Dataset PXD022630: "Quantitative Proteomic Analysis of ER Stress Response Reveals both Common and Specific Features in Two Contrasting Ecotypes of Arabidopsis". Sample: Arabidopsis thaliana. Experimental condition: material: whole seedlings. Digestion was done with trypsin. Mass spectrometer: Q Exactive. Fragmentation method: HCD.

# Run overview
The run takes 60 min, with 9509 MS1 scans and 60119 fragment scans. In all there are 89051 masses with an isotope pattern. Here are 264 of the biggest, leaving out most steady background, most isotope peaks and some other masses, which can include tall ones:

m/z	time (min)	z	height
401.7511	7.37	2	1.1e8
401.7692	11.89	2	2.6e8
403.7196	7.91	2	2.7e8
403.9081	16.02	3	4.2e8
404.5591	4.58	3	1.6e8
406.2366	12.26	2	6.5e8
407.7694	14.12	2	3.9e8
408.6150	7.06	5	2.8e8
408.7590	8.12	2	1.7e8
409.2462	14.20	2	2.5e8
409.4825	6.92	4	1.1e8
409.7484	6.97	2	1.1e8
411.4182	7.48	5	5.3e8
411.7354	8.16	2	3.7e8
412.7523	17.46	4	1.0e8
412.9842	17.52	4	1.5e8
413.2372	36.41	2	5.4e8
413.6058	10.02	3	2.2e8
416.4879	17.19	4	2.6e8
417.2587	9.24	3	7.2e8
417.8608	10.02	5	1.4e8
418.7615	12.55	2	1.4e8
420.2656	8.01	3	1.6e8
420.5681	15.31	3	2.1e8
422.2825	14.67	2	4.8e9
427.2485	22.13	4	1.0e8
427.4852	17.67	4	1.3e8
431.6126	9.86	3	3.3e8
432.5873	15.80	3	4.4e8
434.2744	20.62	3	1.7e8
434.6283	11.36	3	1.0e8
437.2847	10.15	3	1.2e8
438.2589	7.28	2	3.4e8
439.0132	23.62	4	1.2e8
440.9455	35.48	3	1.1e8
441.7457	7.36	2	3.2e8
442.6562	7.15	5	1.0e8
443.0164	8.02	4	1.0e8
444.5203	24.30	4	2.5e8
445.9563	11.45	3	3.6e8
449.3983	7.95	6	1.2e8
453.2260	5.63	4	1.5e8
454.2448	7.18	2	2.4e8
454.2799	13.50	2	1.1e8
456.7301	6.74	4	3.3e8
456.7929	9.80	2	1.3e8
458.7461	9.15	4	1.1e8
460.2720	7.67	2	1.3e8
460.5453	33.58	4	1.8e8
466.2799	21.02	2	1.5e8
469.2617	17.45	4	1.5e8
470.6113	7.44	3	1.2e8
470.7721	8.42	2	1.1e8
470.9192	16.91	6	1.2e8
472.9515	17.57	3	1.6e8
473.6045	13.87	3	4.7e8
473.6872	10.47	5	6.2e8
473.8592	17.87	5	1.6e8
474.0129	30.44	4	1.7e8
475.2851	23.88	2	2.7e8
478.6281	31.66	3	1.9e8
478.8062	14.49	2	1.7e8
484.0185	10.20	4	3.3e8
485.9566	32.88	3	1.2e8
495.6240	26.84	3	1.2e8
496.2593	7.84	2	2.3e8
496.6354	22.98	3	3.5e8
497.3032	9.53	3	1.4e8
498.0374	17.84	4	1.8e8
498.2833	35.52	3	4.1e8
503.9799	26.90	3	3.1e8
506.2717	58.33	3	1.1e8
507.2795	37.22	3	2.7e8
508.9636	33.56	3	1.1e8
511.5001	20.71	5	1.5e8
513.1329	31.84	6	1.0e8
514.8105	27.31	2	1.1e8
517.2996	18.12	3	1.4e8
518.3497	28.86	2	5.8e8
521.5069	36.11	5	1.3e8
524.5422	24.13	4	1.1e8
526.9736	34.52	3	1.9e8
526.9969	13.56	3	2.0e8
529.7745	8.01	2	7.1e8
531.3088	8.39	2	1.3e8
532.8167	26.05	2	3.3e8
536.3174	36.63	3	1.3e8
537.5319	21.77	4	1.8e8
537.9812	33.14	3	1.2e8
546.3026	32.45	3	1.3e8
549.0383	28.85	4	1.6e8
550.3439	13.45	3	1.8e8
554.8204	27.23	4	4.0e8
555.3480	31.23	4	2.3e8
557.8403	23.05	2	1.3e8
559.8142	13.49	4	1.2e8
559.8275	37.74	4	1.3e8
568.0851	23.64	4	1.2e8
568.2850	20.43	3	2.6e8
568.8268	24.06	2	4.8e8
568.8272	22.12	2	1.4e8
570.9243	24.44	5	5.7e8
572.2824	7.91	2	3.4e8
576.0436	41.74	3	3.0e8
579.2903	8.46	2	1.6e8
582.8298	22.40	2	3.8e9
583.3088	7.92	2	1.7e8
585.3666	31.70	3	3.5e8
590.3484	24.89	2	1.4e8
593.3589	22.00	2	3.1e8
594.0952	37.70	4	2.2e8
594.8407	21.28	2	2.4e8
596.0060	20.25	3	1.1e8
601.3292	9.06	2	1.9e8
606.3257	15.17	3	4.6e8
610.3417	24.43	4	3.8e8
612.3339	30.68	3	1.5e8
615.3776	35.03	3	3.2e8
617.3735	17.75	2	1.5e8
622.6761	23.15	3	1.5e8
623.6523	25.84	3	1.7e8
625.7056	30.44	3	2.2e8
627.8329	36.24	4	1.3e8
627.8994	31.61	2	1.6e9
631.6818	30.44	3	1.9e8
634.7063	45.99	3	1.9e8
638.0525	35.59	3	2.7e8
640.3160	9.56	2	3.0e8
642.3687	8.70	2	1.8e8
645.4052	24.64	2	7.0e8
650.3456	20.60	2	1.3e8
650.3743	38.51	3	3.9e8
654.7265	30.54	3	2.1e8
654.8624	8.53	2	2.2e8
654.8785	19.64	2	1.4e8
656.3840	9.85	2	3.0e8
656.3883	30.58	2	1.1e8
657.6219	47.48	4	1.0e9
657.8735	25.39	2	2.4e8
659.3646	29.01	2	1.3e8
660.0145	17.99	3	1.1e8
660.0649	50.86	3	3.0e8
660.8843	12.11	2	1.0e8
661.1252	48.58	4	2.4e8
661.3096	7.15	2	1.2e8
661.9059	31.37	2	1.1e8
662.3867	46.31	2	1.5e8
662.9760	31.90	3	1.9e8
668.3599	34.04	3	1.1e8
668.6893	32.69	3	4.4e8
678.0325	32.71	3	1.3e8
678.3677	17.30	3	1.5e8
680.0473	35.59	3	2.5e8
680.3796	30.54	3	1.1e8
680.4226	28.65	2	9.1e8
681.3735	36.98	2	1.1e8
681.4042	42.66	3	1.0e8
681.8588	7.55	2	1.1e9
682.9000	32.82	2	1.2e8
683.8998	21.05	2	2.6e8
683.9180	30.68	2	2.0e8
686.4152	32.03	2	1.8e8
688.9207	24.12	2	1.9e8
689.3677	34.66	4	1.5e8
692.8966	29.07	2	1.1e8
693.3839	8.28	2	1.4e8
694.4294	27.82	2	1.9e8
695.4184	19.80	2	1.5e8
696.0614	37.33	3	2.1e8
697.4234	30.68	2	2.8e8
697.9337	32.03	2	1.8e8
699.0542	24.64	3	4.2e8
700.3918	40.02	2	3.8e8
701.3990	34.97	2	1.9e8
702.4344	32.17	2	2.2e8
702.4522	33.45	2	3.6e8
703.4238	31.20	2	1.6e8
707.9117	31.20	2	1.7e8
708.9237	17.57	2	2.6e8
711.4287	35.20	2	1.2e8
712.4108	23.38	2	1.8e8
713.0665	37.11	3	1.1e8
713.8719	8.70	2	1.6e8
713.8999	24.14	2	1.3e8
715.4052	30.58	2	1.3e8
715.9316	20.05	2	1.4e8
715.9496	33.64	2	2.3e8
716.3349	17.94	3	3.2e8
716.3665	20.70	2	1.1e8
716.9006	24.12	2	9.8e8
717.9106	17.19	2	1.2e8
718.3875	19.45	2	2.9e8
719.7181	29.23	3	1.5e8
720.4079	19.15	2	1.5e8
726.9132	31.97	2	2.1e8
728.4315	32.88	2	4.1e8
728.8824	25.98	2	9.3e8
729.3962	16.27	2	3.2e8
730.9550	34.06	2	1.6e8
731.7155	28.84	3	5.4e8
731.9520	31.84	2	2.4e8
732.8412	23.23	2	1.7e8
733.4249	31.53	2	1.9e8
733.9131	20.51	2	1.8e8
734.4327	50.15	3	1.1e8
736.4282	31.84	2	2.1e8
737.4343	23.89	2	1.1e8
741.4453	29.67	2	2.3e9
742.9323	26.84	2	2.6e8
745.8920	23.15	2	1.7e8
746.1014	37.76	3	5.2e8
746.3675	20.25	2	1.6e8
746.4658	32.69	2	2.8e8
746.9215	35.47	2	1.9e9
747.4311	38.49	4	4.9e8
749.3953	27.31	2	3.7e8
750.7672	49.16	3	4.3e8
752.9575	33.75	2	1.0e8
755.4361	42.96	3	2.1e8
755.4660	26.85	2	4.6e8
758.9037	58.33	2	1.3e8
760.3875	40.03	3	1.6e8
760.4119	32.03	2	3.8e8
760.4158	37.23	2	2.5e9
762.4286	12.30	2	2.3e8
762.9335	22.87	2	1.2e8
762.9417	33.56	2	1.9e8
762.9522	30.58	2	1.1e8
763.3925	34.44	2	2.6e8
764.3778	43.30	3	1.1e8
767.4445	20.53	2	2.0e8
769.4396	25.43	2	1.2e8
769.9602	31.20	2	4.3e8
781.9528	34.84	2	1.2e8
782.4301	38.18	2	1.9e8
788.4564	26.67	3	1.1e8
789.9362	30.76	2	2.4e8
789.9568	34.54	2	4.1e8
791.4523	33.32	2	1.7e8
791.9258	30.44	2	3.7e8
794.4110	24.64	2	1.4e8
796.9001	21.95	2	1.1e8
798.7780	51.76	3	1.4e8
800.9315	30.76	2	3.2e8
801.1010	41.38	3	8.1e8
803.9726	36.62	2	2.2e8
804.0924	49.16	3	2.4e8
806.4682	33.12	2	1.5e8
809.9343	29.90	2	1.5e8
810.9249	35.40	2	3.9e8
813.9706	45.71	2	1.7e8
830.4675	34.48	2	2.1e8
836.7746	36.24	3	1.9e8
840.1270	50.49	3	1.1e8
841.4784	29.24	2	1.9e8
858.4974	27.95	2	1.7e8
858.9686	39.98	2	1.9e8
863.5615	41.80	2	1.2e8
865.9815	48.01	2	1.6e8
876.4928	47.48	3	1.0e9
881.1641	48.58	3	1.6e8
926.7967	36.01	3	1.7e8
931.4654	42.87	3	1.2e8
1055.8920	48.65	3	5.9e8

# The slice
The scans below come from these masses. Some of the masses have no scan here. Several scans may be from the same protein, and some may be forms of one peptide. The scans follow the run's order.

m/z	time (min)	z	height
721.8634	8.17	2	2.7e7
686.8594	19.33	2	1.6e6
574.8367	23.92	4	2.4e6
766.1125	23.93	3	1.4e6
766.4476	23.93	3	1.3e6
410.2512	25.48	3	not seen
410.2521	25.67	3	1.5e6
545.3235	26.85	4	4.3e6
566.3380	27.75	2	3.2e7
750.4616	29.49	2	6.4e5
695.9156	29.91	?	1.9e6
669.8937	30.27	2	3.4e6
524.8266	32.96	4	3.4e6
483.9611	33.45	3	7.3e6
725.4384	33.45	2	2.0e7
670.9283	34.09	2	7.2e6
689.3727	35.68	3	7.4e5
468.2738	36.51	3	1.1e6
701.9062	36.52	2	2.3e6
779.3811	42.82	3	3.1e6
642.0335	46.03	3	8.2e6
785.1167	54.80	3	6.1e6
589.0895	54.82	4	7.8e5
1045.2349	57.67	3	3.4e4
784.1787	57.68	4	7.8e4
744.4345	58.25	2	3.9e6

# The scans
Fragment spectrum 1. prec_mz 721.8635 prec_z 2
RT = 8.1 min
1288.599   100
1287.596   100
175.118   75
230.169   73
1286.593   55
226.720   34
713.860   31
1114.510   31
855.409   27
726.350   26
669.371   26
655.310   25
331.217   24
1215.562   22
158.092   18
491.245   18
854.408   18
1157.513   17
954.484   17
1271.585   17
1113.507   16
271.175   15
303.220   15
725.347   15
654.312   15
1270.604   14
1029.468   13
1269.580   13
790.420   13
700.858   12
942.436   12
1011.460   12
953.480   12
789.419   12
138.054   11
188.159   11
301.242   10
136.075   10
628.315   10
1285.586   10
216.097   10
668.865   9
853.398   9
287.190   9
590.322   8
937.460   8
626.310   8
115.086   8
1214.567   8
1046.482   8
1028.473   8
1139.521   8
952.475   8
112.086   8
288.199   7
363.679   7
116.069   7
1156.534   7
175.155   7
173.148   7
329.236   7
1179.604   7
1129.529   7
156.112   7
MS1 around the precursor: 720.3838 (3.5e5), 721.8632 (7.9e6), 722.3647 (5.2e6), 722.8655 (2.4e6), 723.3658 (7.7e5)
Proposed peptide: (+229.16)-TC(+57.02)YAQSSQIR (prob. 99%)
Peak labels: 112.086 -> imm R-NH3, 136.075 -> imm Y, 158.092 -> y1-NH3, 175.118 -> y1, 230.169 -> tag ion, 271.175 -> y2-NH3, 288.199 -> y2, 303.220 -> a1, 331.217 -> b1, 491.245 -> b2, 590.322 -> y5, 626.310 -> a3, 654.312 -> b3, 725.347 -> b4, 789.419 -> y7, 853.398 -> b5, 952.475 -> y8

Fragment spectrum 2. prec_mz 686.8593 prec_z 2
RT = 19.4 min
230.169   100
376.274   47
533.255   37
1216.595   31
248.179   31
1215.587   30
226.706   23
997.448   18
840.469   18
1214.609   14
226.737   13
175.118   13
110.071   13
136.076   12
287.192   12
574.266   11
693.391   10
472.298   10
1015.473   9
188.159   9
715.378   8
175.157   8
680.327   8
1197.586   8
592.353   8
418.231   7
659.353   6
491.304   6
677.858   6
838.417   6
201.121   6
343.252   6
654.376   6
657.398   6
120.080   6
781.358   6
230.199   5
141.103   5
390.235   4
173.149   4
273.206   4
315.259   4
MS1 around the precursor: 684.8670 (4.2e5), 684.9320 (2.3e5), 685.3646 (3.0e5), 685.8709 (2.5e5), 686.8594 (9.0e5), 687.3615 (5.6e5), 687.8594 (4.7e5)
Proposed peptide: (+229.16)-GMDFTTDK(+229.16) (prob. 99%)
Peak labels: 120.080 -> imm F, 230.169 -> tag ion, 287.192 -> b1, 376.274 -> y1, 390.235 -> a2, 418.231 -> b2, 491.304 -> y2, 533.255 -> b3, 592.353 -> y3, 677.858 -> p-H2O^2, 680.327 -> b4, 693.391 -> y4, 781.358 -> b5, 840.469 -> y5, 997.448 -> b7

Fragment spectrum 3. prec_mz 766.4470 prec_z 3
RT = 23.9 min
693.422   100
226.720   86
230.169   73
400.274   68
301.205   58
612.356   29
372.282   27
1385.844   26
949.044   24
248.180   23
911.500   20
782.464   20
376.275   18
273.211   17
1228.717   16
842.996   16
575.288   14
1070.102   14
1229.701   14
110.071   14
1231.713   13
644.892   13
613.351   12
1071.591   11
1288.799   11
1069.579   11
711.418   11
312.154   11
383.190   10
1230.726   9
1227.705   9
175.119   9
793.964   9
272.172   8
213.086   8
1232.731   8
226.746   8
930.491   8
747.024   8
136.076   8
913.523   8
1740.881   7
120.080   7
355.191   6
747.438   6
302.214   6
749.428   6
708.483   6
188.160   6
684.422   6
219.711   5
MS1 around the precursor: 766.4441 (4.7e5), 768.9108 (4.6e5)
Proposed peptide: (+229.16)-AVPDVAEPPSK(+229.16)EELK(+229.16) with an M+1 precursor (prob. 99%)
Peak labels: 213.086 -> int. PD, 230.169 -> tag ion, 273.211 -> a1, 301.205 -> b1, 302.214 -> b1 iso1, 312.154 -> int. VPD, 372.282 -> a2, 376.275 -> y1, 383.190 -> int. PDVA, 400.274 -> b2, 612.356 -> b4, 613.351 -> b4 iso1, 644.892 -> y7^2, 684.422 -> y8-H2O^2, 693.422 -> y8^2, 711.418 -> b5, 747.438 -> y4, 749.428 -> y9-NH3^2, 782.464 -> b6, 842.996 -> y11^2, 911.500 -> b7, 913.523 -> int. PSK(+229.16)EEL, 949.044 -> y13^2, 1288.799 -> y7, 1385.844 -> y8

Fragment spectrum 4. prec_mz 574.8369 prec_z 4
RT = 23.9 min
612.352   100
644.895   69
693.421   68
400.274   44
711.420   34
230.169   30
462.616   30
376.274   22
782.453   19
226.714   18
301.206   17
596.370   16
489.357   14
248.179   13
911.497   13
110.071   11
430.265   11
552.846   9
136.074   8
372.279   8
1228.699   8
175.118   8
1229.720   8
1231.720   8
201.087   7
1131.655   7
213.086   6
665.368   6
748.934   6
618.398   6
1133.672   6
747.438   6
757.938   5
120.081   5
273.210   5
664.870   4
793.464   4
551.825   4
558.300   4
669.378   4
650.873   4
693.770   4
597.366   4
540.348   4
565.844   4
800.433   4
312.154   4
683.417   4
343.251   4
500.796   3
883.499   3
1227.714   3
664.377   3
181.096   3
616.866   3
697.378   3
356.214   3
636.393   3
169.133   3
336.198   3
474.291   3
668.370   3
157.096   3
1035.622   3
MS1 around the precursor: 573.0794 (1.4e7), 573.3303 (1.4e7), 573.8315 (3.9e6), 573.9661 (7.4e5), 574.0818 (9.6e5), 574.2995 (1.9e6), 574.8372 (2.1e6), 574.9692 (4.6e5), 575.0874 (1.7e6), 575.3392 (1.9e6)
Proposed peptide: (+229.16)-AVPDVAEPPSK(+229.16)EELK(+229.16) (prob. 99%)
Peak labels: 201.087 -> int. AE, 213.086 -> int. PD, 230.169 -> tag ion, 273.210 -> a1, 301.206 -> b1, 312.154 -> int. VPD, 372.279 -> a2, 376.274 -> y1, 400.274 -> b2, 430.265 -> y7^3, 462.616 -> y8^3, 489.357 -> y2, 596.370 -> y6^2, 612.352 -> b4, 618.398 -> y3, 644.895 -> y7^2, 683.417 -> a5, 693.421 -> y8^2, 711.420 -> b5, 747.438 -> y4, 748.934 -> y9-H2O^2, 757.938 -> y9^2, 782.453 -> b6, 793.464 -> y10^2, 800.433 -> int. PSK(+229.16)EE, 883.499 -> a7, 911.497 -> b7

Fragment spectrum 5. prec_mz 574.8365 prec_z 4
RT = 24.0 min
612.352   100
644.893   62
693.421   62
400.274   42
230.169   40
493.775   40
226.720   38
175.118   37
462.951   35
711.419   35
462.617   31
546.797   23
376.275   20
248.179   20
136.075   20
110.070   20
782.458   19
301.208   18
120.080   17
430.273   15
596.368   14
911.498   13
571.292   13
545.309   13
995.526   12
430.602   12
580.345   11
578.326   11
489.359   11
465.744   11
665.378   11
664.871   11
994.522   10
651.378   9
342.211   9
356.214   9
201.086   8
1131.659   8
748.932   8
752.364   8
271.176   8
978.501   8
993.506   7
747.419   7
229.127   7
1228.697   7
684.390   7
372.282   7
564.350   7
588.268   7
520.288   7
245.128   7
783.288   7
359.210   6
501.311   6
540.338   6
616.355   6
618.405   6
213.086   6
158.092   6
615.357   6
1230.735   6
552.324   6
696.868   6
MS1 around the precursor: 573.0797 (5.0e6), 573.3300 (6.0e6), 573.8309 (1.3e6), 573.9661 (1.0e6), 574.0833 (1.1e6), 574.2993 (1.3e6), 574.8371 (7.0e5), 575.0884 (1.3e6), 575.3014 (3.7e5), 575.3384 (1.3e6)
Same precursor as scan 4 and at about the same time. The peaks in common include that scan's y1, y2, y3, y6^2, y7^2, y7^3, y8^2 and y8^3.
Proposed peptide: (+229.16)-AVPDVAEPPSK(+229.16)EELK(+229.16) (prob. 99%)
Peak labels: 201.086 -> int. AE, 213.086 -> int. PD, 230.169 -> tag ion, 301.208 -> b1, 372.282 -> a2, 376.275 -> y1, 400.274 -> b2, 430.273 -> y7^3, 430.602 -> y7^3 iso1, 462.617 -> y8^3, 462.951 -> y8^3 iso1, 489.359 -> y2, 596.368 -> y6^2, 612.352 -> b4, 616.355 -> int. K(+229.16)EE, 618.405 -> y3, 644.893 -> y7^2, 693.421 -> y8^2, 711.419 -> b5, 748.932 -> y9-H2O^2, 782.458 -> b6, 911.498 -> b7

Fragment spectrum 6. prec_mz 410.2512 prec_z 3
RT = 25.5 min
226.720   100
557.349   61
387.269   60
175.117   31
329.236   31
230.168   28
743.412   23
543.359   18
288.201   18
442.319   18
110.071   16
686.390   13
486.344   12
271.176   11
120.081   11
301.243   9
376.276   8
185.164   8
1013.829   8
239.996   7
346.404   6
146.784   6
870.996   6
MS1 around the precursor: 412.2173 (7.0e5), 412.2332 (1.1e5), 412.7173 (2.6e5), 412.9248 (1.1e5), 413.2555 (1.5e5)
Proposed peptide: (+229.16)-VLDEGVVIR (prob. 99%)
Peak labels: 175.117 -> y1, 230.168 -> tag ion, 271.176 -> y2-NH3, 288.201 -> y2, 301.243 -> a1, 329.236 -> b1, 387.269 -> y3, 442.319 -> b2, 486.344 -> y4, 543.359 -> y5, 557.349 -> b3, 686.390 -> b4, 743.412 -> b5

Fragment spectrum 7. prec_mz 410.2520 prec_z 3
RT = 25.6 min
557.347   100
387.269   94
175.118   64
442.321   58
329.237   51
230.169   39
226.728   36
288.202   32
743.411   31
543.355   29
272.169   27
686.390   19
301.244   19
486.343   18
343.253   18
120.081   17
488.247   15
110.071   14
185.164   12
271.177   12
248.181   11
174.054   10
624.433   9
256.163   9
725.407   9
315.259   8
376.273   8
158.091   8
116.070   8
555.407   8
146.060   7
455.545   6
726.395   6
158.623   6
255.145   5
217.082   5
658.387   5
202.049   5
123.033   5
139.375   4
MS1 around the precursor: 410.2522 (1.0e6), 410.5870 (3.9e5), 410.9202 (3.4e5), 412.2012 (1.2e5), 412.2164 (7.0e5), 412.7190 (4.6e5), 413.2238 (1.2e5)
The same precursor as scan 6 and at about the same time. The peaks in common include scan 6's b3, b4, b5, y1, y2, y3, y4 and y5.
Proposed peptide: (+229.16)-VLDEGVVIR (prob. 99%)
Peak labels: 158.091 -> y1-NH3, 175.118 -> y1, 230.169 -> tag ion, 256.163 -> int. GVV, 271.177 -> y2-NH3, 288.202 -> y2, 301.244 -> a1, 329.237 -> b1, 387.269 -> y3, 442.321 -> b2, 486.343 -> y4, 543.355 -> y5, 557.347 -> b3, 658.387 -> a4, 686.390 -> b4, 725.407 -> b5-H2O, 743.411 -> b5

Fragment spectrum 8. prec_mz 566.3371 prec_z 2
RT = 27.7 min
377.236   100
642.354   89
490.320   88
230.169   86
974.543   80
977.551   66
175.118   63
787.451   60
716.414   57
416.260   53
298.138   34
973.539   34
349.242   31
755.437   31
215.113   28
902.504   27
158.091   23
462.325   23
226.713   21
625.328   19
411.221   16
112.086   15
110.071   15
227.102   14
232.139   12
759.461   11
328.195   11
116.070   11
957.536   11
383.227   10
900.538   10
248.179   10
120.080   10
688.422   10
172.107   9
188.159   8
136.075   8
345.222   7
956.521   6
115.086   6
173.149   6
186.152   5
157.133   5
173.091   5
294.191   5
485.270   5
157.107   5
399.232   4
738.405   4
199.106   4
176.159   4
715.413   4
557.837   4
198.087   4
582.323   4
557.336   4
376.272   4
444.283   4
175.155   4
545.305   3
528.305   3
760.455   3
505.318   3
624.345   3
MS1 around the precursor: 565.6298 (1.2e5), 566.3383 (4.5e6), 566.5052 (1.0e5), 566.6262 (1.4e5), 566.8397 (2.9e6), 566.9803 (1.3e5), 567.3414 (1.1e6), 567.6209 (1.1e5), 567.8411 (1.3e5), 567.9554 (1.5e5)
Proposed peptide: (+229.16)-FIPEAIGR (prob. 99%)
Peak labels: 112.086 -> imm R-NH3, 120.080 -> imm F, 157.107 -> y1-H2O, 158.091 -> y1-NH3, 175.118 -> y1, 199.106 -> int. PE-CO, 215.113 -> y2-NH3, 227.102 -> int. PE, 230.169 -> tag ion, 232.139 -> y2, 298.138 -> int. PEA, 328.195 -> y3-NH3, 345.222 -> y3, 349.242 -> a1, 377.236 -> b1, 399.232 -> y4-NH3, 411.221 -> int. IPEA, 416.260 -> y4, 462.325 -> a2, 490.320 -> b2, 545.305 -> y5, 557.336 -> p-H2O^2, 557.837 -> p-H2O^2 iso1, 624.345 -> y6-H2O, 625.328 -> y6-NH3, 642.354 -> y6, 688.422 -> a4, 716.414 -> b4, 738.405 -> y7-NH3, 755.437 -> y7, 759.461 -> a5, 760.455 -> a5 iso1, 787.451 -> b5, 900.538 -> b6

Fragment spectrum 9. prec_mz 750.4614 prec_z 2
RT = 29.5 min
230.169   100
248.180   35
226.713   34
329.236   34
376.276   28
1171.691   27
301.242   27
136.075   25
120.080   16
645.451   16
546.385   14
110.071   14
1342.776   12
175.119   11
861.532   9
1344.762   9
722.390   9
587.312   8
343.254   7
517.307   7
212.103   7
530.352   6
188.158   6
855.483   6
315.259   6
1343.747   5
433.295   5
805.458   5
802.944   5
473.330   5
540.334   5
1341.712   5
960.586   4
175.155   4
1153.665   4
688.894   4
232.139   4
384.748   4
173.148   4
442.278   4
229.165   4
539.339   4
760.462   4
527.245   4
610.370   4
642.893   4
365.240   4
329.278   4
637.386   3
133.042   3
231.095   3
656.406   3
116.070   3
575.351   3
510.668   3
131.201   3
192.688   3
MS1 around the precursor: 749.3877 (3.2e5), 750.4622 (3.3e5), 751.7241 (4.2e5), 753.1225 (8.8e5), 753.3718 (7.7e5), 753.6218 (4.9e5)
Proposed peptide: (+229.16)-VPNVTDVGLK(+229.16) (prob. 99%)
Peak labels: 230.169 -> tag ion, 301.242 -> a1, 329.236 -> b1, 376.276 -> y1, 527.245 -> int. PNVTD, 540.334 -> b3, 546.385 -> y3, 645.451 -> y4, 760.462 -> y5, 855.483 -> b6, 861.532 -> y6, 960.586 -> y7, 1153.665 -> y9-H2O, 1171.691 -> y9

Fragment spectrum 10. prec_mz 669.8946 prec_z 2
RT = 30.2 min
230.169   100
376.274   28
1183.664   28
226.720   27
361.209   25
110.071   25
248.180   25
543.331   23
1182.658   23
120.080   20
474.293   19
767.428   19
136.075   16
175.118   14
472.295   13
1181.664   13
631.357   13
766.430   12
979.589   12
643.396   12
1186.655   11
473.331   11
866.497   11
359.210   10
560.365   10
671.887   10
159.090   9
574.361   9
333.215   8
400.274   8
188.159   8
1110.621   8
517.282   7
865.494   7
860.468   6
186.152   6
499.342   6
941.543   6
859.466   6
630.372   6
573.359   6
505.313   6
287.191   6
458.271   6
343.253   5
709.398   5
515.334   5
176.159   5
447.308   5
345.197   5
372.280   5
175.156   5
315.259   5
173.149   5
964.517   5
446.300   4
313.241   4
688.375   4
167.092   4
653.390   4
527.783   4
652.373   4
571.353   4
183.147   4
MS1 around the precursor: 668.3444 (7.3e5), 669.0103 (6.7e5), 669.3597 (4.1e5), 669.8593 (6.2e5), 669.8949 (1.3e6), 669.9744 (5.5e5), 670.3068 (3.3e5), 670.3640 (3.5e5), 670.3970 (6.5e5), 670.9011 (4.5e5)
Proposed peptide: (+229.16)-MLVGGFEK(+229.16) (prob. 99%)
Peak labels: 120.080 -> imm F, 230.169 -> tag ion, 333.215 -> a1, 361.209 -> b1, 376.274 -> y1, 446.300 -> a2, 474.293 -> b2, 505.313 -> y2, 573.359 -> b3, 630.372 -> b4, 652.373 -> y3, 709.398 -> y4, 766.430 -> y5, 865.494 -> y6

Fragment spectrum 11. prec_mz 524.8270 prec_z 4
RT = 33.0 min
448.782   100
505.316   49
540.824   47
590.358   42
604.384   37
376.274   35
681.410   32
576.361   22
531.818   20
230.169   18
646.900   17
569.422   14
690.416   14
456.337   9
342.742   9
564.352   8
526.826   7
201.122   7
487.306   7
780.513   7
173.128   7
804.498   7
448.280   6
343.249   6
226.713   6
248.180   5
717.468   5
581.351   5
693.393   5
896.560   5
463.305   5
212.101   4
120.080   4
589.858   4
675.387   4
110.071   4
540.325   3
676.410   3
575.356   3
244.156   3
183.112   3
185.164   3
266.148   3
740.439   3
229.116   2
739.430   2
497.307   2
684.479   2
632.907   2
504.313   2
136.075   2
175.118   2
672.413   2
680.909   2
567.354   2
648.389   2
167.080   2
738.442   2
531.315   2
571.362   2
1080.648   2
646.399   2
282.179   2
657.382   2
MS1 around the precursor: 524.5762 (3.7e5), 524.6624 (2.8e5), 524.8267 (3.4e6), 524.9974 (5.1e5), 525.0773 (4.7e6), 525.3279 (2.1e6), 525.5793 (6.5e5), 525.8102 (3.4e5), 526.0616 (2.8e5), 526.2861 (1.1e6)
Proposed peptide: (+229.16)-PK(+229.16)PDPSVLSIVEK(+229.16) (prob. 99%)
Peak labels: 173.128 -> int. LS-CO, 183.112 -> int. LS-H2O, 201.122 -> int. LS, 229.116 -> int. VE, 230.169 -> tag ion, 244.156 -> y2-H2O^2, 342.742 -> b2^2, 343.249 -> b2^2 iso1, 376.274 -> y1, 448.782 -> b4^2, 487.306 -> y2-H2O, 497.307 -> b5^2, 505.316 -> y2, 531.818 -> b6-H2O^2, 540.824 -> b6^2, 581.351 -> b7-H2O^2, 590.358 -> b7^2, 604.384 -> y3, 646.900 -> b8^2, 681.410 -> b9-H2O^2, 684.479 -> b2, 690.416 -> b9^2, 717.468 -> y4, 738.442 -> b10-NH3^2, 804.498 -> y5, 896.560 -> b4, 1080.648 -> b6

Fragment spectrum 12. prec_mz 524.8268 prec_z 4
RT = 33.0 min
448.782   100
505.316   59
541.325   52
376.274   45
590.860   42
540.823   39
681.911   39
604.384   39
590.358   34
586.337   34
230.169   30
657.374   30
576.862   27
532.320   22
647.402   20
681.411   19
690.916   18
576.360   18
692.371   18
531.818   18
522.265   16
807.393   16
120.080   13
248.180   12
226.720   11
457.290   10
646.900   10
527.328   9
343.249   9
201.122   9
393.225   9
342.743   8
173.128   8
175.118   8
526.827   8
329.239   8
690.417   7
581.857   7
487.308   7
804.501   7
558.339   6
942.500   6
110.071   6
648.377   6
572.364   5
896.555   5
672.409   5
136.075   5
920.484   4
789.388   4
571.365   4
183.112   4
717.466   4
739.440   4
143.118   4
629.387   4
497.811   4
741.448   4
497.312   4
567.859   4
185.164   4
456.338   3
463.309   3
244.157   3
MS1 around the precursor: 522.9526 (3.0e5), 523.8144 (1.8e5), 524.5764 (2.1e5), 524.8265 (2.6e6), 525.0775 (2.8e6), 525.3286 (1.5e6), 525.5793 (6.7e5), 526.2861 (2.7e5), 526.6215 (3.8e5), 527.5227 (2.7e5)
The same precursor as scan 11 and at about the same time. Recurring here: that scan's b7^2, b8^2, b9^2, y1, y2, y3, y4 and y5.
Proposed peptide: (+229.16)-PK(+229.16)PDPSVLSIVEK(+229.16) (prob. 99%)
Peak labels: 173.128 -> int. LS-CO, 183.112 -> int. LS-H2O, 201.122 -> int. LS, 230.169 -> tag ion, 244.157 -> y2-H2O^2, 342.743 -> b2^2, 376.274 -> y1, 448.782 -> b4^2, 487.308 -> y2-H2O, 497.312 -> b5^2, 497.811 -> b5^2 iso1, 505.316 -> y2, 531.818 -> b6-H2O^2, 532.320 -> b6-H2O^2 iso1, 540.823 -> b6^2, 541.325 -> b6^2 iso1, 590.358 -> b7^2, 590.860 -> b7^2 iso1, 604.384 -> y3, 646.900 -> b8^2, 681.411 -> b9-H2O^2, 690.417 -> b9^2, 717.466 -> y4, 804.501 -> y5, 896.555 -> b4

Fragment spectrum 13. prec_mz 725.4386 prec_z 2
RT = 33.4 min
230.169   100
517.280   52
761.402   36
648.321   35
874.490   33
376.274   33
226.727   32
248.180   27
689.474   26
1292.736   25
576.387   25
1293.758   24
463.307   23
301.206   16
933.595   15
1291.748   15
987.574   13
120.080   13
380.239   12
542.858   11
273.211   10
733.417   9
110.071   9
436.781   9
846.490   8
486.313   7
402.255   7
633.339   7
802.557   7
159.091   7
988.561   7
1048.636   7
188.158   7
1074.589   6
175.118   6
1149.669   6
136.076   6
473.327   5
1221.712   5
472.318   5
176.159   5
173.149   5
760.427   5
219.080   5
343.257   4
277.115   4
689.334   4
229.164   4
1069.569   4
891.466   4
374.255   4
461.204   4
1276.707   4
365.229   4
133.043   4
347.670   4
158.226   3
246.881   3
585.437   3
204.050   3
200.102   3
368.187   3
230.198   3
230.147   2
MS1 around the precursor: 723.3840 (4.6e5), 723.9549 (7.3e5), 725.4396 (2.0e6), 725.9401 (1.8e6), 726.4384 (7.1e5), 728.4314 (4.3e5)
Proposed peptide: (+229.16)-ATDMILLSK(+229.16) (prob. 99%)
Peak labels: 230.169 -> tag ion, 273.211 -> a1, 301.206 -> b1, 374.255 -> a2, 376.274 -> y1, 402.255 -> b2, 461.204 -> int. TDMI, 463.307 -> y2, 517.280 -> b3, 576.387 -> y3, 648.321 -> b4, 689.474 -> y4, 733.417 -> a5, 761.402 -> b5, 802.557 -> y5, 846.490 -> a6, 874.490 -> b6, 933.595 -> y6, 987.574 -> b7, 988.561 -> b7 iso1, 1048.636 -> y7, 1074.589 -> b8, 1149.669 -> y8

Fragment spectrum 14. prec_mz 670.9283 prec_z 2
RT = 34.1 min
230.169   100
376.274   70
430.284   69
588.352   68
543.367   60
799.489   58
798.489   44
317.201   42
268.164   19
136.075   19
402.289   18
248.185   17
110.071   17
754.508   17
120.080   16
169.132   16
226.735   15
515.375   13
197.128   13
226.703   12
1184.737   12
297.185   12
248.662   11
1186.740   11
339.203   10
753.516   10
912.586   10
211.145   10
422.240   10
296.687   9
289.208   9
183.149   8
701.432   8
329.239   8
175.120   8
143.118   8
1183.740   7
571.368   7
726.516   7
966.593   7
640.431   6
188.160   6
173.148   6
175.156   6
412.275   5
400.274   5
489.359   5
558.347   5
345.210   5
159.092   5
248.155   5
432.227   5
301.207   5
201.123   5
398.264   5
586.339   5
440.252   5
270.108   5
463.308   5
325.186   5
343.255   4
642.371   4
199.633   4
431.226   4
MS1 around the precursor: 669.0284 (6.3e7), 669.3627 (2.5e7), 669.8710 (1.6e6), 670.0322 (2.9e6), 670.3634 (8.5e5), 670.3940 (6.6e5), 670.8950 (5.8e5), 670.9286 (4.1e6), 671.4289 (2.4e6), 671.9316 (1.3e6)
Proposed peptide: (+229.16)-SLLPLPDK(+229.16) (prob. 99%)
Peak labels: 183.149 -> int. LP-CO, 211.145 -> int. LP, 230.169 -> tag ion, 289.208 -> a1, 317.201 -> b1, 376.274 -> y1, 402.289 -> a2, 412.275 -> b2-H2O, 430.284 -> b2, 515.375 -> a3, 543.367 -> b3, 588.352 -> y3, 701.432 -> y4, 798.489 -> y5

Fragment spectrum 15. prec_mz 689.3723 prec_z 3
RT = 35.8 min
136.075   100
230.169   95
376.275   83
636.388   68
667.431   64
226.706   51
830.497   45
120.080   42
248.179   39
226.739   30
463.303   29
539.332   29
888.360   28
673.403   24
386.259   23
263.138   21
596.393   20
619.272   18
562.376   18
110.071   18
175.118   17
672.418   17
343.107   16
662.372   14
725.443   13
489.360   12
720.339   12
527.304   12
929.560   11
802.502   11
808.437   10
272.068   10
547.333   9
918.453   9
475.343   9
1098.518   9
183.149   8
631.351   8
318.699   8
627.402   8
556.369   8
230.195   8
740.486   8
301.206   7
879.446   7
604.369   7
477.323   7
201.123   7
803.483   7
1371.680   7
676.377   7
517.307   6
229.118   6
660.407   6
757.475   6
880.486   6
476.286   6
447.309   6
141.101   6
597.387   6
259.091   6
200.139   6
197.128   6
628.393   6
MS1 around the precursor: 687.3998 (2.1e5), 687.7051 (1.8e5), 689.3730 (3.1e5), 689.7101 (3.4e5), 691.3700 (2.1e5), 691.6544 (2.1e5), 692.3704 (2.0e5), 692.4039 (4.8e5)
Proposed peptide: (+229.16)-GVPLAYVEEAGDPYK(+229.16) (prob. 99%)
Peak labels: 136.075 -> imm Y, 230.169 -> tag ion, 318.699 -> y3^2, 376.275 -> y1, 386.259 -> b2, 539.332 -> y2, 596.393 -> b4, 597.387 -> b4 iso1, 636.388 -> y3, 667.431 -> b5, 802.502 -> a6, 808.437 -> y5, 830.497 -> b6, 929.560 -> b7

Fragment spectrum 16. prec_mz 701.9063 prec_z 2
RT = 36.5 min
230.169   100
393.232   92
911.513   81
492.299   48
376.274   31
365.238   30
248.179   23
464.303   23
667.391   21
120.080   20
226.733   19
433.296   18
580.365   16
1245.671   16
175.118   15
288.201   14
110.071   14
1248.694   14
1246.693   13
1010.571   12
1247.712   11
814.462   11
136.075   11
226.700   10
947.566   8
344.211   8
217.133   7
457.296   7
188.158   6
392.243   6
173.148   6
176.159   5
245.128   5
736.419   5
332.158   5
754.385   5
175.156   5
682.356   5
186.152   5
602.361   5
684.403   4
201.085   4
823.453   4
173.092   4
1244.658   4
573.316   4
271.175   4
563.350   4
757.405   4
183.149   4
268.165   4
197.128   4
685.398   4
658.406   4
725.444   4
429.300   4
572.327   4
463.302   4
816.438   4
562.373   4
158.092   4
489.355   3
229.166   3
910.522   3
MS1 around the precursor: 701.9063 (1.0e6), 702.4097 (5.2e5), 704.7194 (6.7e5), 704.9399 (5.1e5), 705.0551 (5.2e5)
Proposed peptide: (+229.16)-YVPFSFGK(+229.16) (prob. 99%)
Peak labels: 120.080 -> imm F, 136.075 -> imm Y, 197.128 -> int. VP, 217.133 -> int. PF-CO, 230.169 -> tag ion, 245.128 -> int. PF, 332.158 -> int. PFS, 365.238 -> a1, 376.274 -> y1, 393.232 -> b1, 433.296 -> y2, 464.303 -> a2, 492.299 -> b2, 580.365 -> y3, 667.391 -> y4, 736.419 -> b4, 814.462 -> y5, 823.453 -> b5, 911.513 -> y6

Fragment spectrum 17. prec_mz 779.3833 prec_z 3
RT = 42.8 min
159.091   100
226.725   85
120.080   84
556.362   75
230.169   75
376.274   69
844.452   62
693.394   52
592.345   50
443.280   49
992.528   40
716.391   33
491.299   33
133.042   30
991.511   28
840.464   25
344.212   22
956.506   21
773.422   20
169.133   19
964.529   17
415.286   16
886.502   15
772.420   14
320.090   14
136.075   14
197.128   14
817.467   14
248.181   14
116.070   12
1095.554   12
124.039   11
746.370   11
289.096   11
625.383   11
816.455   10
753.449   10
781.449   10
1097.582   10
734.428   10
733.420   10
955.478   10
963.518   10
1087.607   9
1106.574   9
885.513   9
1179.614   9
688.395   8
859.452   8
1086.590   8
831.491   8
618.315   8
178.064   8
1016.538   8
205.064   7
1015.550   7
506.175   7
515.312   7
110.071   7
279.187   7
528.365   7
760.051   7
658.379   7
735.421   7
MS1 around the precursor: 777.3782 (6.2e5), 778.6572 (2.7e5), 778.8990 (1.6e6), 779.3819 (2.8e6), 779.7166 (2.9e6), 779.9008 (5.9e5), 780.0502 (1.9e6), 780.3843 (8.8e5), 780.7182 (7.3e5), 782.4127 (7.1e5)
Relative to scan 2, this peptide measures about 963.42 Da heavier. Shared peaks include scan 2's y1, y2, y3, y4 and y5.
Proposed peptide: (+229.16)-NVLC(+57.02)QFWGM(+15.99)DFTTDK(+229.16) (prob. 99%)
Peak labels: 120.080 -> imm F, 133.042 -> imm C(cam), 159.091 -> imm W, 205.064 -> int. GM(+15.99), 230.169 -> tag ion, 289.096 -> int. C(+57.02)Q, 320.090 -> int. GM(+15.99)D, 344.212 -> b1, 376.274 -> y1, 415.286 -> a2, 443.280 -> b2, 491.299 -> y2, 528.365 -> a3, 556.362 -> b3, 592.345 -> y3, 688.395 -> a4, 693.394 -> y4, 716.391 -> b4, 816.455 -> a5, 840.464 -> y5, 844.452 -> b5, 955.478 -> y6, 963.518 -> a6, 991.511 -> b6, 1095.554 -> y8-CH4SO

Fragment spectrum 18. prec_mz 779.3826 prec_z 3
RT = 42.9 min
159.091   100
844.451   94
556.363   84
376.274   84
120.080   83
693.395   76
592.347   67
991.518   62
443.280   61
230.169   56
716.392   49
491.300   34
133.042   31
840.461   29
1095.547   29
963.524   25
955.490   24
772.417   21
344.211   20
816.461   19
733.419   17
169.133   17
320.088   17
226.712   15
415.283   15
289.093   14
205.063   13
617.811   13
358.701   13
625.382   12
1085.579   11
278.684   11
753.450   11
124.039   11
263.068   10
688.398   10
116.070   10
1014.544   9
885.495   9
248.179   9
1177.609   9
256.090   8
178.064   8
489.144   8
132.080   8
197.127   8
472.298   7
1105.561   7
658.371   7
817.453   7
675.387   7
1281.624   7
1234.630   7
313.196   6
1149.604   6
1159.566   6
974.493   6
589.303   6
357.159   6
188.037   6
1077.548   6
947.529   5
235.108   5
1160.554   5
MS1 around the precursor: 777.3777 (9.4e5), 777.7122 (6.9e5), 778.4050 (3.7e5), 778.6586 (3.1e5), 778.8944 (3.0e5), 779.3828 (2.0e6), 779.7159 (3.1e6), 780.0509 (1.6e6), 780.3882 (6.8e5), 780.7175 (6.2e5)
Same precursor as scan 17 and at about the same time. The peaks in common include scan 17's b5, b6, y1, y2, y3, y4, y5 and y6.
Proposed peptide: (+229.16)-NVLC(+57.02)QFWGM(+15.99)DFTTDK(+229.16) (prob. 99%)
Peak labels: 120.080 -> imm F, 133.042 -> imm C(cam), 159.091 -> imm W, 205.063 -> int. GM(+15.99), 230.169 -> tag ion, 263.068 -> int. M(+15.99)D, 289.093 -> int. C(+57.02)Q, 320.088 -> int. GM(+15.99)D, 344.211 -> b1, 376.274 -> y1, 415.283 -> a2, 443.280 -> b2, 491.300 -> y2, 556.363 -> b3, 592.347 -> y3, 675.387 -> y4-H2O, 688.398 -> a4, 693.395 -> y4, 716.392 -> b4, 816.461 -> a5, 817.453 -> a5 iso1, 840.461 -> y5, 844.451 -> b5, 955.490 -> y6, 963.524 -> a6, 974.493 -> b6-NH3, 991.518 -> b6, 1095.547 -> y8-CH4SO, 1281.624 -> y9-CH4SO
Apparently also in the isolation window: (+229.16)-EIWNIEAC(+57.02)PVP [z=2] - 116.070 -> y1, 472.298 -> b2, 658.371 -> b3, 772.417 -> b4, 885.495 -> b5, 1014.544 -> b6, 1085.579 -> b7

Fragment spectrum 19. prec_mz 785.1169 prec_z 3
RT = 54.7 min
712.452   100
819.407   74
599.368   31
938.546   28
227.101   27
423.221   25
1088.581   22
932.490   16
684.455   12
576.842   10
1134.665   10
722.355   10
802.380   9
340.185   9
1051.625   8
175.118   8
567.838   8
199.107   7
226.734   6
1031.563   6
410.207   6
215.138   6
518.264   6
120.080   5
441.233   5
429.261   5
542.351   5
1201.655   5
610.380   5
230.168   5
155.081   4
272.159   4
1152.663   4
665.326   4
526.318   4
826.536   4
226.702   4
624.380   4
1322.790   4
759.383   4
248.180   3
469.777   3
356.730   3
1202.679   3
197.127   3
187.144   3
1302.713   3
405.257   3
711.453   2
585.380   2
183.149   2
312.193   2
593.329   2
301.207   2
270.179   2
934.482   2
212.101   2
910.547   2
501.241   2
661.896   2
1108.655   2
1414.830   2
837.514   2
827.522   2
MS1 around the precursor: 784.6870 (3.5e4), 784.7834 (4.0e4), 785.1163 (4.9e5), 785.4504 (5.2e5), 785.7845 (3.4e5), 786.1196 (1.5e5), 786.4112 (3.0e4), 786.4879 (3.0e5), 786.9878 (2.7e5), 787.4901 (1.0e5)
Proposed peptide: (+229.16)-AQLGLPELTLGVIPGFGGTQR (prob. 99%)
Peak labels: 120.080 -> imm F, 155.081 -> int. PG, 175.118 -> y1, 187.144 -> int. LT-CO, 197.127 -> int. LT-H2O, 199.107 -> int. PE-CO, 215.138 -> int. LT, 227.101 -> int. PE, 230.168 -> tag ion, 270.179 -> int. LGV, 272.159 -> int. TLG, 301.207 -> b1, 340.185 -> int. LPE, 410.207 -> y8^2, 429.261 -> b2, 441.233 -> int. PELT, 501.241 -> y5-NH3, 518.264 -> y5, 542.351 -> b3, 599.368 -> b4, 665.326 -> y6, 684.455 -> a5, 712.452 -> b5, 722.355 -> y7, 802.380 -> y8-NH3, 819.407 -> y8, 910.547 -> a7, 932.490 -> y9, 938.546 -> b7, 1031.563 -> y10, 1051.625 -> b8, 1088.581 -> y11, 1134.665 -> b9-H2O, 1152.663 -> b9, 1201.655 -> y12, 1302.713 -> y13, 1322.790 -> b11

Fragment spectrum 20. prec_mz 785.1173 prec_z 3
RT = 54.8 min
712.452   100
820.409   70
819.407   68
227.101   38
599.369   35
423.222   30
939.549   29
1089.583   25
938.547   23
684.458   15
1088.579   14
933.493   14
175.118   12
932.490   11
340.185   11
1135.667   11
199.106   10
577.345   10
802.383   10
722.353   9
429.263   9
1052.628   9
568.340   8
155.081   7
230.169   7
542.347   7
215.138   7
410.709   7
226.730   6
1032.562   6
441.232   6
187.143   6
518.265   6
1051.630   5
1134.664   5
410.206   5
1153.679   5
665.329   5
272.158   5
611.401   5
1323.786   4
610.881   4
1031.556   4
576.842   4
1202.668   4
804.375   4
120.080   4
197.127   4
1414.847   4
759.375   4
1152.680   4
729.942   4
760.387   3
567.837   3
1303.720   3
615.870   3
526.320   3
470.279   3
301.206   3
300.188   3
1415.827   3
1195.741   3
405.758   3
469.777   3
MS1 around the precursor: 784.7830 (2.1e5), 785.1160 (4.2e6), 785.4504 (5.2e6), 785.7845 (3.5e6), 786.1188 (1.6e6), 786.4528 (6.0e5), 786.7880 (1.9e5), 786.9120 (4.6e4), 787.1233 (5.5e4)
The same precursor as scan 19 and at about the same time. The peaks in common include that scan's y5, y6, y7, y8, y8^2, y9, y10 and y11.
Proposed peptide: (+229.16)-AQLGLPELTLGVIPGFGGTQR (prob. 99%)
Peak labels: 120.080 -> imm F, 155.081 -> int. PG, 175.118 -> y1, 187.143 -> int. LT-CO, 197.127 -> int. LT-H2O, 199.106 -> int. PE-CO, 215.138 -> int. LT, 227.101 -> int. PE, 230.169 -> tag ion, 272.158 -> int. TLG, 301.206 -> b1, 340.185 -> int. LPE, 410.206 -> y8^2, 429.263 -> b2, 441.232 -> int. PELT, 518.265 -> y5, 542.347 -> b3, 599.369 -> b4, 665.329 -> y6, 684.458 -> a5, 712.452 -> b5, 722.353 -> y7, 802.383 -> y8-NH3, 819.407 -> y8, 820.409 -> y8 iso1, 932.490 -> y9, 938.547 -> b7, 1031.556 -> y10, 1051.630 -> b8, 1088.579 -> y11, 1134.664 -> b9-H2O, 1152.680 -> b9

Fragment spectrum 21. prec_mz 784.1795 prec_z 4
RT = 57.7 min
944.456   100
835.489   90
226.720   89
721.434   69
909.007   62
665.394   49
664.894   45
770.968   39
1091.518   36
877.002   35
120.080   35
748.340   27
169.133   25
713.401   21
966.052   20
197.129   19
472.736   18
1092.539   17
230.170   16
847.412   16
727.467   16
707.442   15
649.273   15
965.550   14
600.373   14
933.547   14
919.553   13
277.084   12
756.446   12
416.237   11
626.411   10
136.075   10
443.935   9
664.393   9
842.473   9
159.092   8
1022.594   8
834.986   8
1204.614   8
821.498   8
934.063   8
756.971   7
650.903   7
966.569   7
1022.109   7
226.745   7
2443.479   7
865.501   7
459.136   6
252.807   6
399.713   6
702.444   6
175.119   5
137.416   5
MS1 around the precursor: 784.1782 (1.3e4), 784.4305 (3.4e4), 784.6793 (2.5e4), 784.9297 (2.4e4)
Proposed peptide: (+229.16)-PISVTDK(+229.16)EIVEM(+15.99)ILFPVVNEAC(+57.02)R (prob. 99%)
Peak labels: 120.080 -> imm F, 169.133 -> int. PV-CO, 175.119 -> y1, 197.129 -> int. PV, 230.170 -> tag ion, 277.084 -> int. EM(+15.99), 472.736 -> y8^2, 600.373 -> b7^2, 626.411 -> b4, 649.273 -> y5, 664.894 -> b8^2, 665.394 -> b8^2 iso1, 721.434 -> b9^2, 727.467 -> b5, 748.340 -> y6, 770.968 -> b10^2, 835.489 -> b11^2, 842.473 -> b6, 847.412 -> y7, 909.007 -> b12^2, 944.456 -> y8, 965.550 -> b13^2, 966.052 -> b13^2 iso1, 966.569 -> b13^2 iso2, 1022.109 -> b14^2, 1022.594 -> b14^2 iso1, 1091.518 -> y9, 1092.539 -> y9 iso1, 1204.614 -> y10

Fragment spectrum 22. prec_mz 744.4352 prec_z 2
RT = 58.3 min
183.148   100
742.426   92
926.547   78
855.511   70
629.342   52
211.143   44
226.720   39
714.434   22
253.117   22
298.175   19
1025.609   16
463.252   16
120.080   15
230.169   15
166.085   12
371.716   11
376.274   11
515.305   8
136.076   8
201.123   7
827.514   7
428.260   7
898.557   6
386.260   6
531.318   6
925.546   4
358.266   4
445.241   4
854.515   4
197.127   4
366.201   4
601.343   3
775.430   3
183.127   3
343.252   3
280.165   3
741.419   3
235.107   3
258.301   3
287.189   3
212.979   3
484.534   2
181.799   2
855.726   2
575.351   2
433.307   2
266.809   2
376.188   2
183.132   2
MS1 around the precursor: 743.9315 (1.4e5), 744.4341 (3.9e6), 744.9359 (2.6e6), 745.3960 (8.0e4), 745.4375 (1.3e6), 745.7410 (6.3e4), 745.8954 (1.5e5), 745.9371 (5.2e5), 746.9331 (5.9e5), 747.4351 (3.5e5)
Proposed peptide: (+229.16)-GVENLLAVPISF (prob. 99%)
Peak labels: 120.080 -> imm F, 166.085 -> y1, 183.148 -> int. PI-CO, 197.127 -> int. VP, 201.123 -> int. IS, 211.143 -> int. PI, 230.169 -> tag ion, 235.107 -> y2-H2O, 253.117 -> y2, 280.165 -> int. PIS-H2O, 287.189 -> b1, 298.175 -> int. PIS, 358.266 -> a2, 366.201 -> y3, 386.260 -> b2, 445.241 -> y4-H2O, 463.252 -> y4, 515.305 -> b3, 601.343 -> a4, 629.342 -> b4, 714.434 -> a5, 742.426 -> b5, 827.514 -> a6, 855.511 -> b6, 898.557 -> a7, 926.547 -> b7, 1025.609 -> b8

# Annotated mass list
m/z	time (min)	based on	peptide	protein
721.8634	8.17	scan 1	(+229.16)-TC(+57.02)YAQSSQIR	RPS3AA (or a close relative)
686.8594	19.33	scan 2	(+229.16)-GMDFTTDK(+229.16)	RPS3AA (or a close relative)
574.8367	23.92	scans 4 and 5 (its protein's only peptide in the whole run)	(+229.16)-AVPDVAEPPSK(+229.16)EELK(+229.16)	Uncharacterized protein AT4g18900 (O49405) (rests on one peptide)
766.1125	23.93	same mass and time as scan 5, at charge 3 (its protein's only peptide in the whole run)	(+229.16)-AVPDVAEPPSK(+229.16)EELK(+229.16)	Uncharacterized protein AT4g18900 (O49405) (rests on one peptide)
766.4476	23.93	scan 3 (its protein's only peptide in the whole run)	(+229.16)-AVPDVAEPPSK(+229.16)EELK(+229.16) with an M+1 precursor	Uncharacterized protein AT4g18900 (O49405) (rests on one peptide)
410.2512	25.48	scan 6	(+229.16)-VLDEGVVIR	AIM1
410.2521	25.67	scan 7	(+229.16)-VLDEGVVIR	AIM1
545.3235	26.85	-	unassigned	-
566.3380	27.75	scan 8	(+229.16)-FIPEAIGR	RPS3AA (or a close relative)
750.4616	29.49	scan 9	(+229.16)-VPNVTDVGLK(+229.16)	AIM1
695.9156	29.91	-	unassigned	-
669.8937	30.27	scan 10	(+229.16)-MLVGGFEK(+229.16)	OVA5
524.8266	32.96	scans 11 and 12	(+229.16)-PK(+229.16)PDPSVLSIVEK(+229.16)	AIM1
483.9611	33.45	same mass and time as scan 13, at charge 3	(+229.16)-ATDMILLSK(+229.16)	AIM1
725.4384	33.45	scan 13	(+229.16)-ATDMILLSK(+229.16)	AIM1
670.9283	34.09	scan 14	(+229.16)-SLLPLPDK(+229.16)	OVA5
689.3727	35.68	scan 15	(+229.16)-GVPLAYVEEAGDPYK(+229.16)	FC2
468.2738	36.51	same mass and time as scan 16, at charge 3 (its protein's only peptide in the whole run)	(+229.16)-YVPFSFGK(+229.16)	RER1C (rests on one peptide)
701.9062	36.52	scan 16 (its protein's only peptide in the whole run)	(+229.16)-YVPFSFGK(+229.16)	RER1C (rests on one peptide)
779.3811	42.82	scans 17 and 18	(+229.16)-NVLC(+57.02)QFWGM(+15.99)DFTTDK(+229.16)	RPS3AA
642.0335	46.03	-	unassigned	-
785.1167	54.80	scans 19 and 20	(+229.16)-AQLGLPELTLGVIPGFGGTQR	AIM1
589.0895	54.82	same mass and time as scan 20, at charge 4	(+229.16)-AQLGLPELTLGVIPGFGGTQR	AIM1
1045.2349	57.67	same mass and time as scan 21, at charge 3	(+229.16)-PISVTDK(+229.16)EIVEM(+15.99)ILFPVVNEAC(+57.02)R	AIM1
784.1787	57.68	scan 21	(+229.16)-PISVTDK(+229.16)EIVEM(+15.99)ILFPVVNEAC(+57.02)R	AIM1
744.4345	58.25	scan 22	(+229.16)-GVENLLAVPISF	FC2

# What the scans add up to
- Scans 1, 2, 8, 17 and 18: 4 peptides of Small ribosomal subunit protein eS1z (RPS3AA, Q9CAV0). These scans cover residues 95-109, 153-162 and 188-195 of its 262 residues. 3 of the peptides could also come from a close relative.
- Scans 6, 7, 9, 11, 12, 13, 19, 20 and 21: 6 peptides of Peroxisomal fatty acid beta-oxidation multifunctional protein AIM1 (AIM1, Q9ZPI6). These scans cover residues 130-150, 160-168, 296-305, 591-603 and 616-647 of its 721 residues.
- Scans 10 and 14: 2 peptides of Lysine--tRNA ligase, chloroplastic/mitochondrial (OVA5, Q9LJE2). These scans cover residues 217-224 and 315-322 of its 602 residues.
- Scans 15 and 22: 2 peptides of Ferrochelatase-2, chloroplastic (FC2, O04921). These scans cover residues 296-310 and 362-373 of its 512 residues.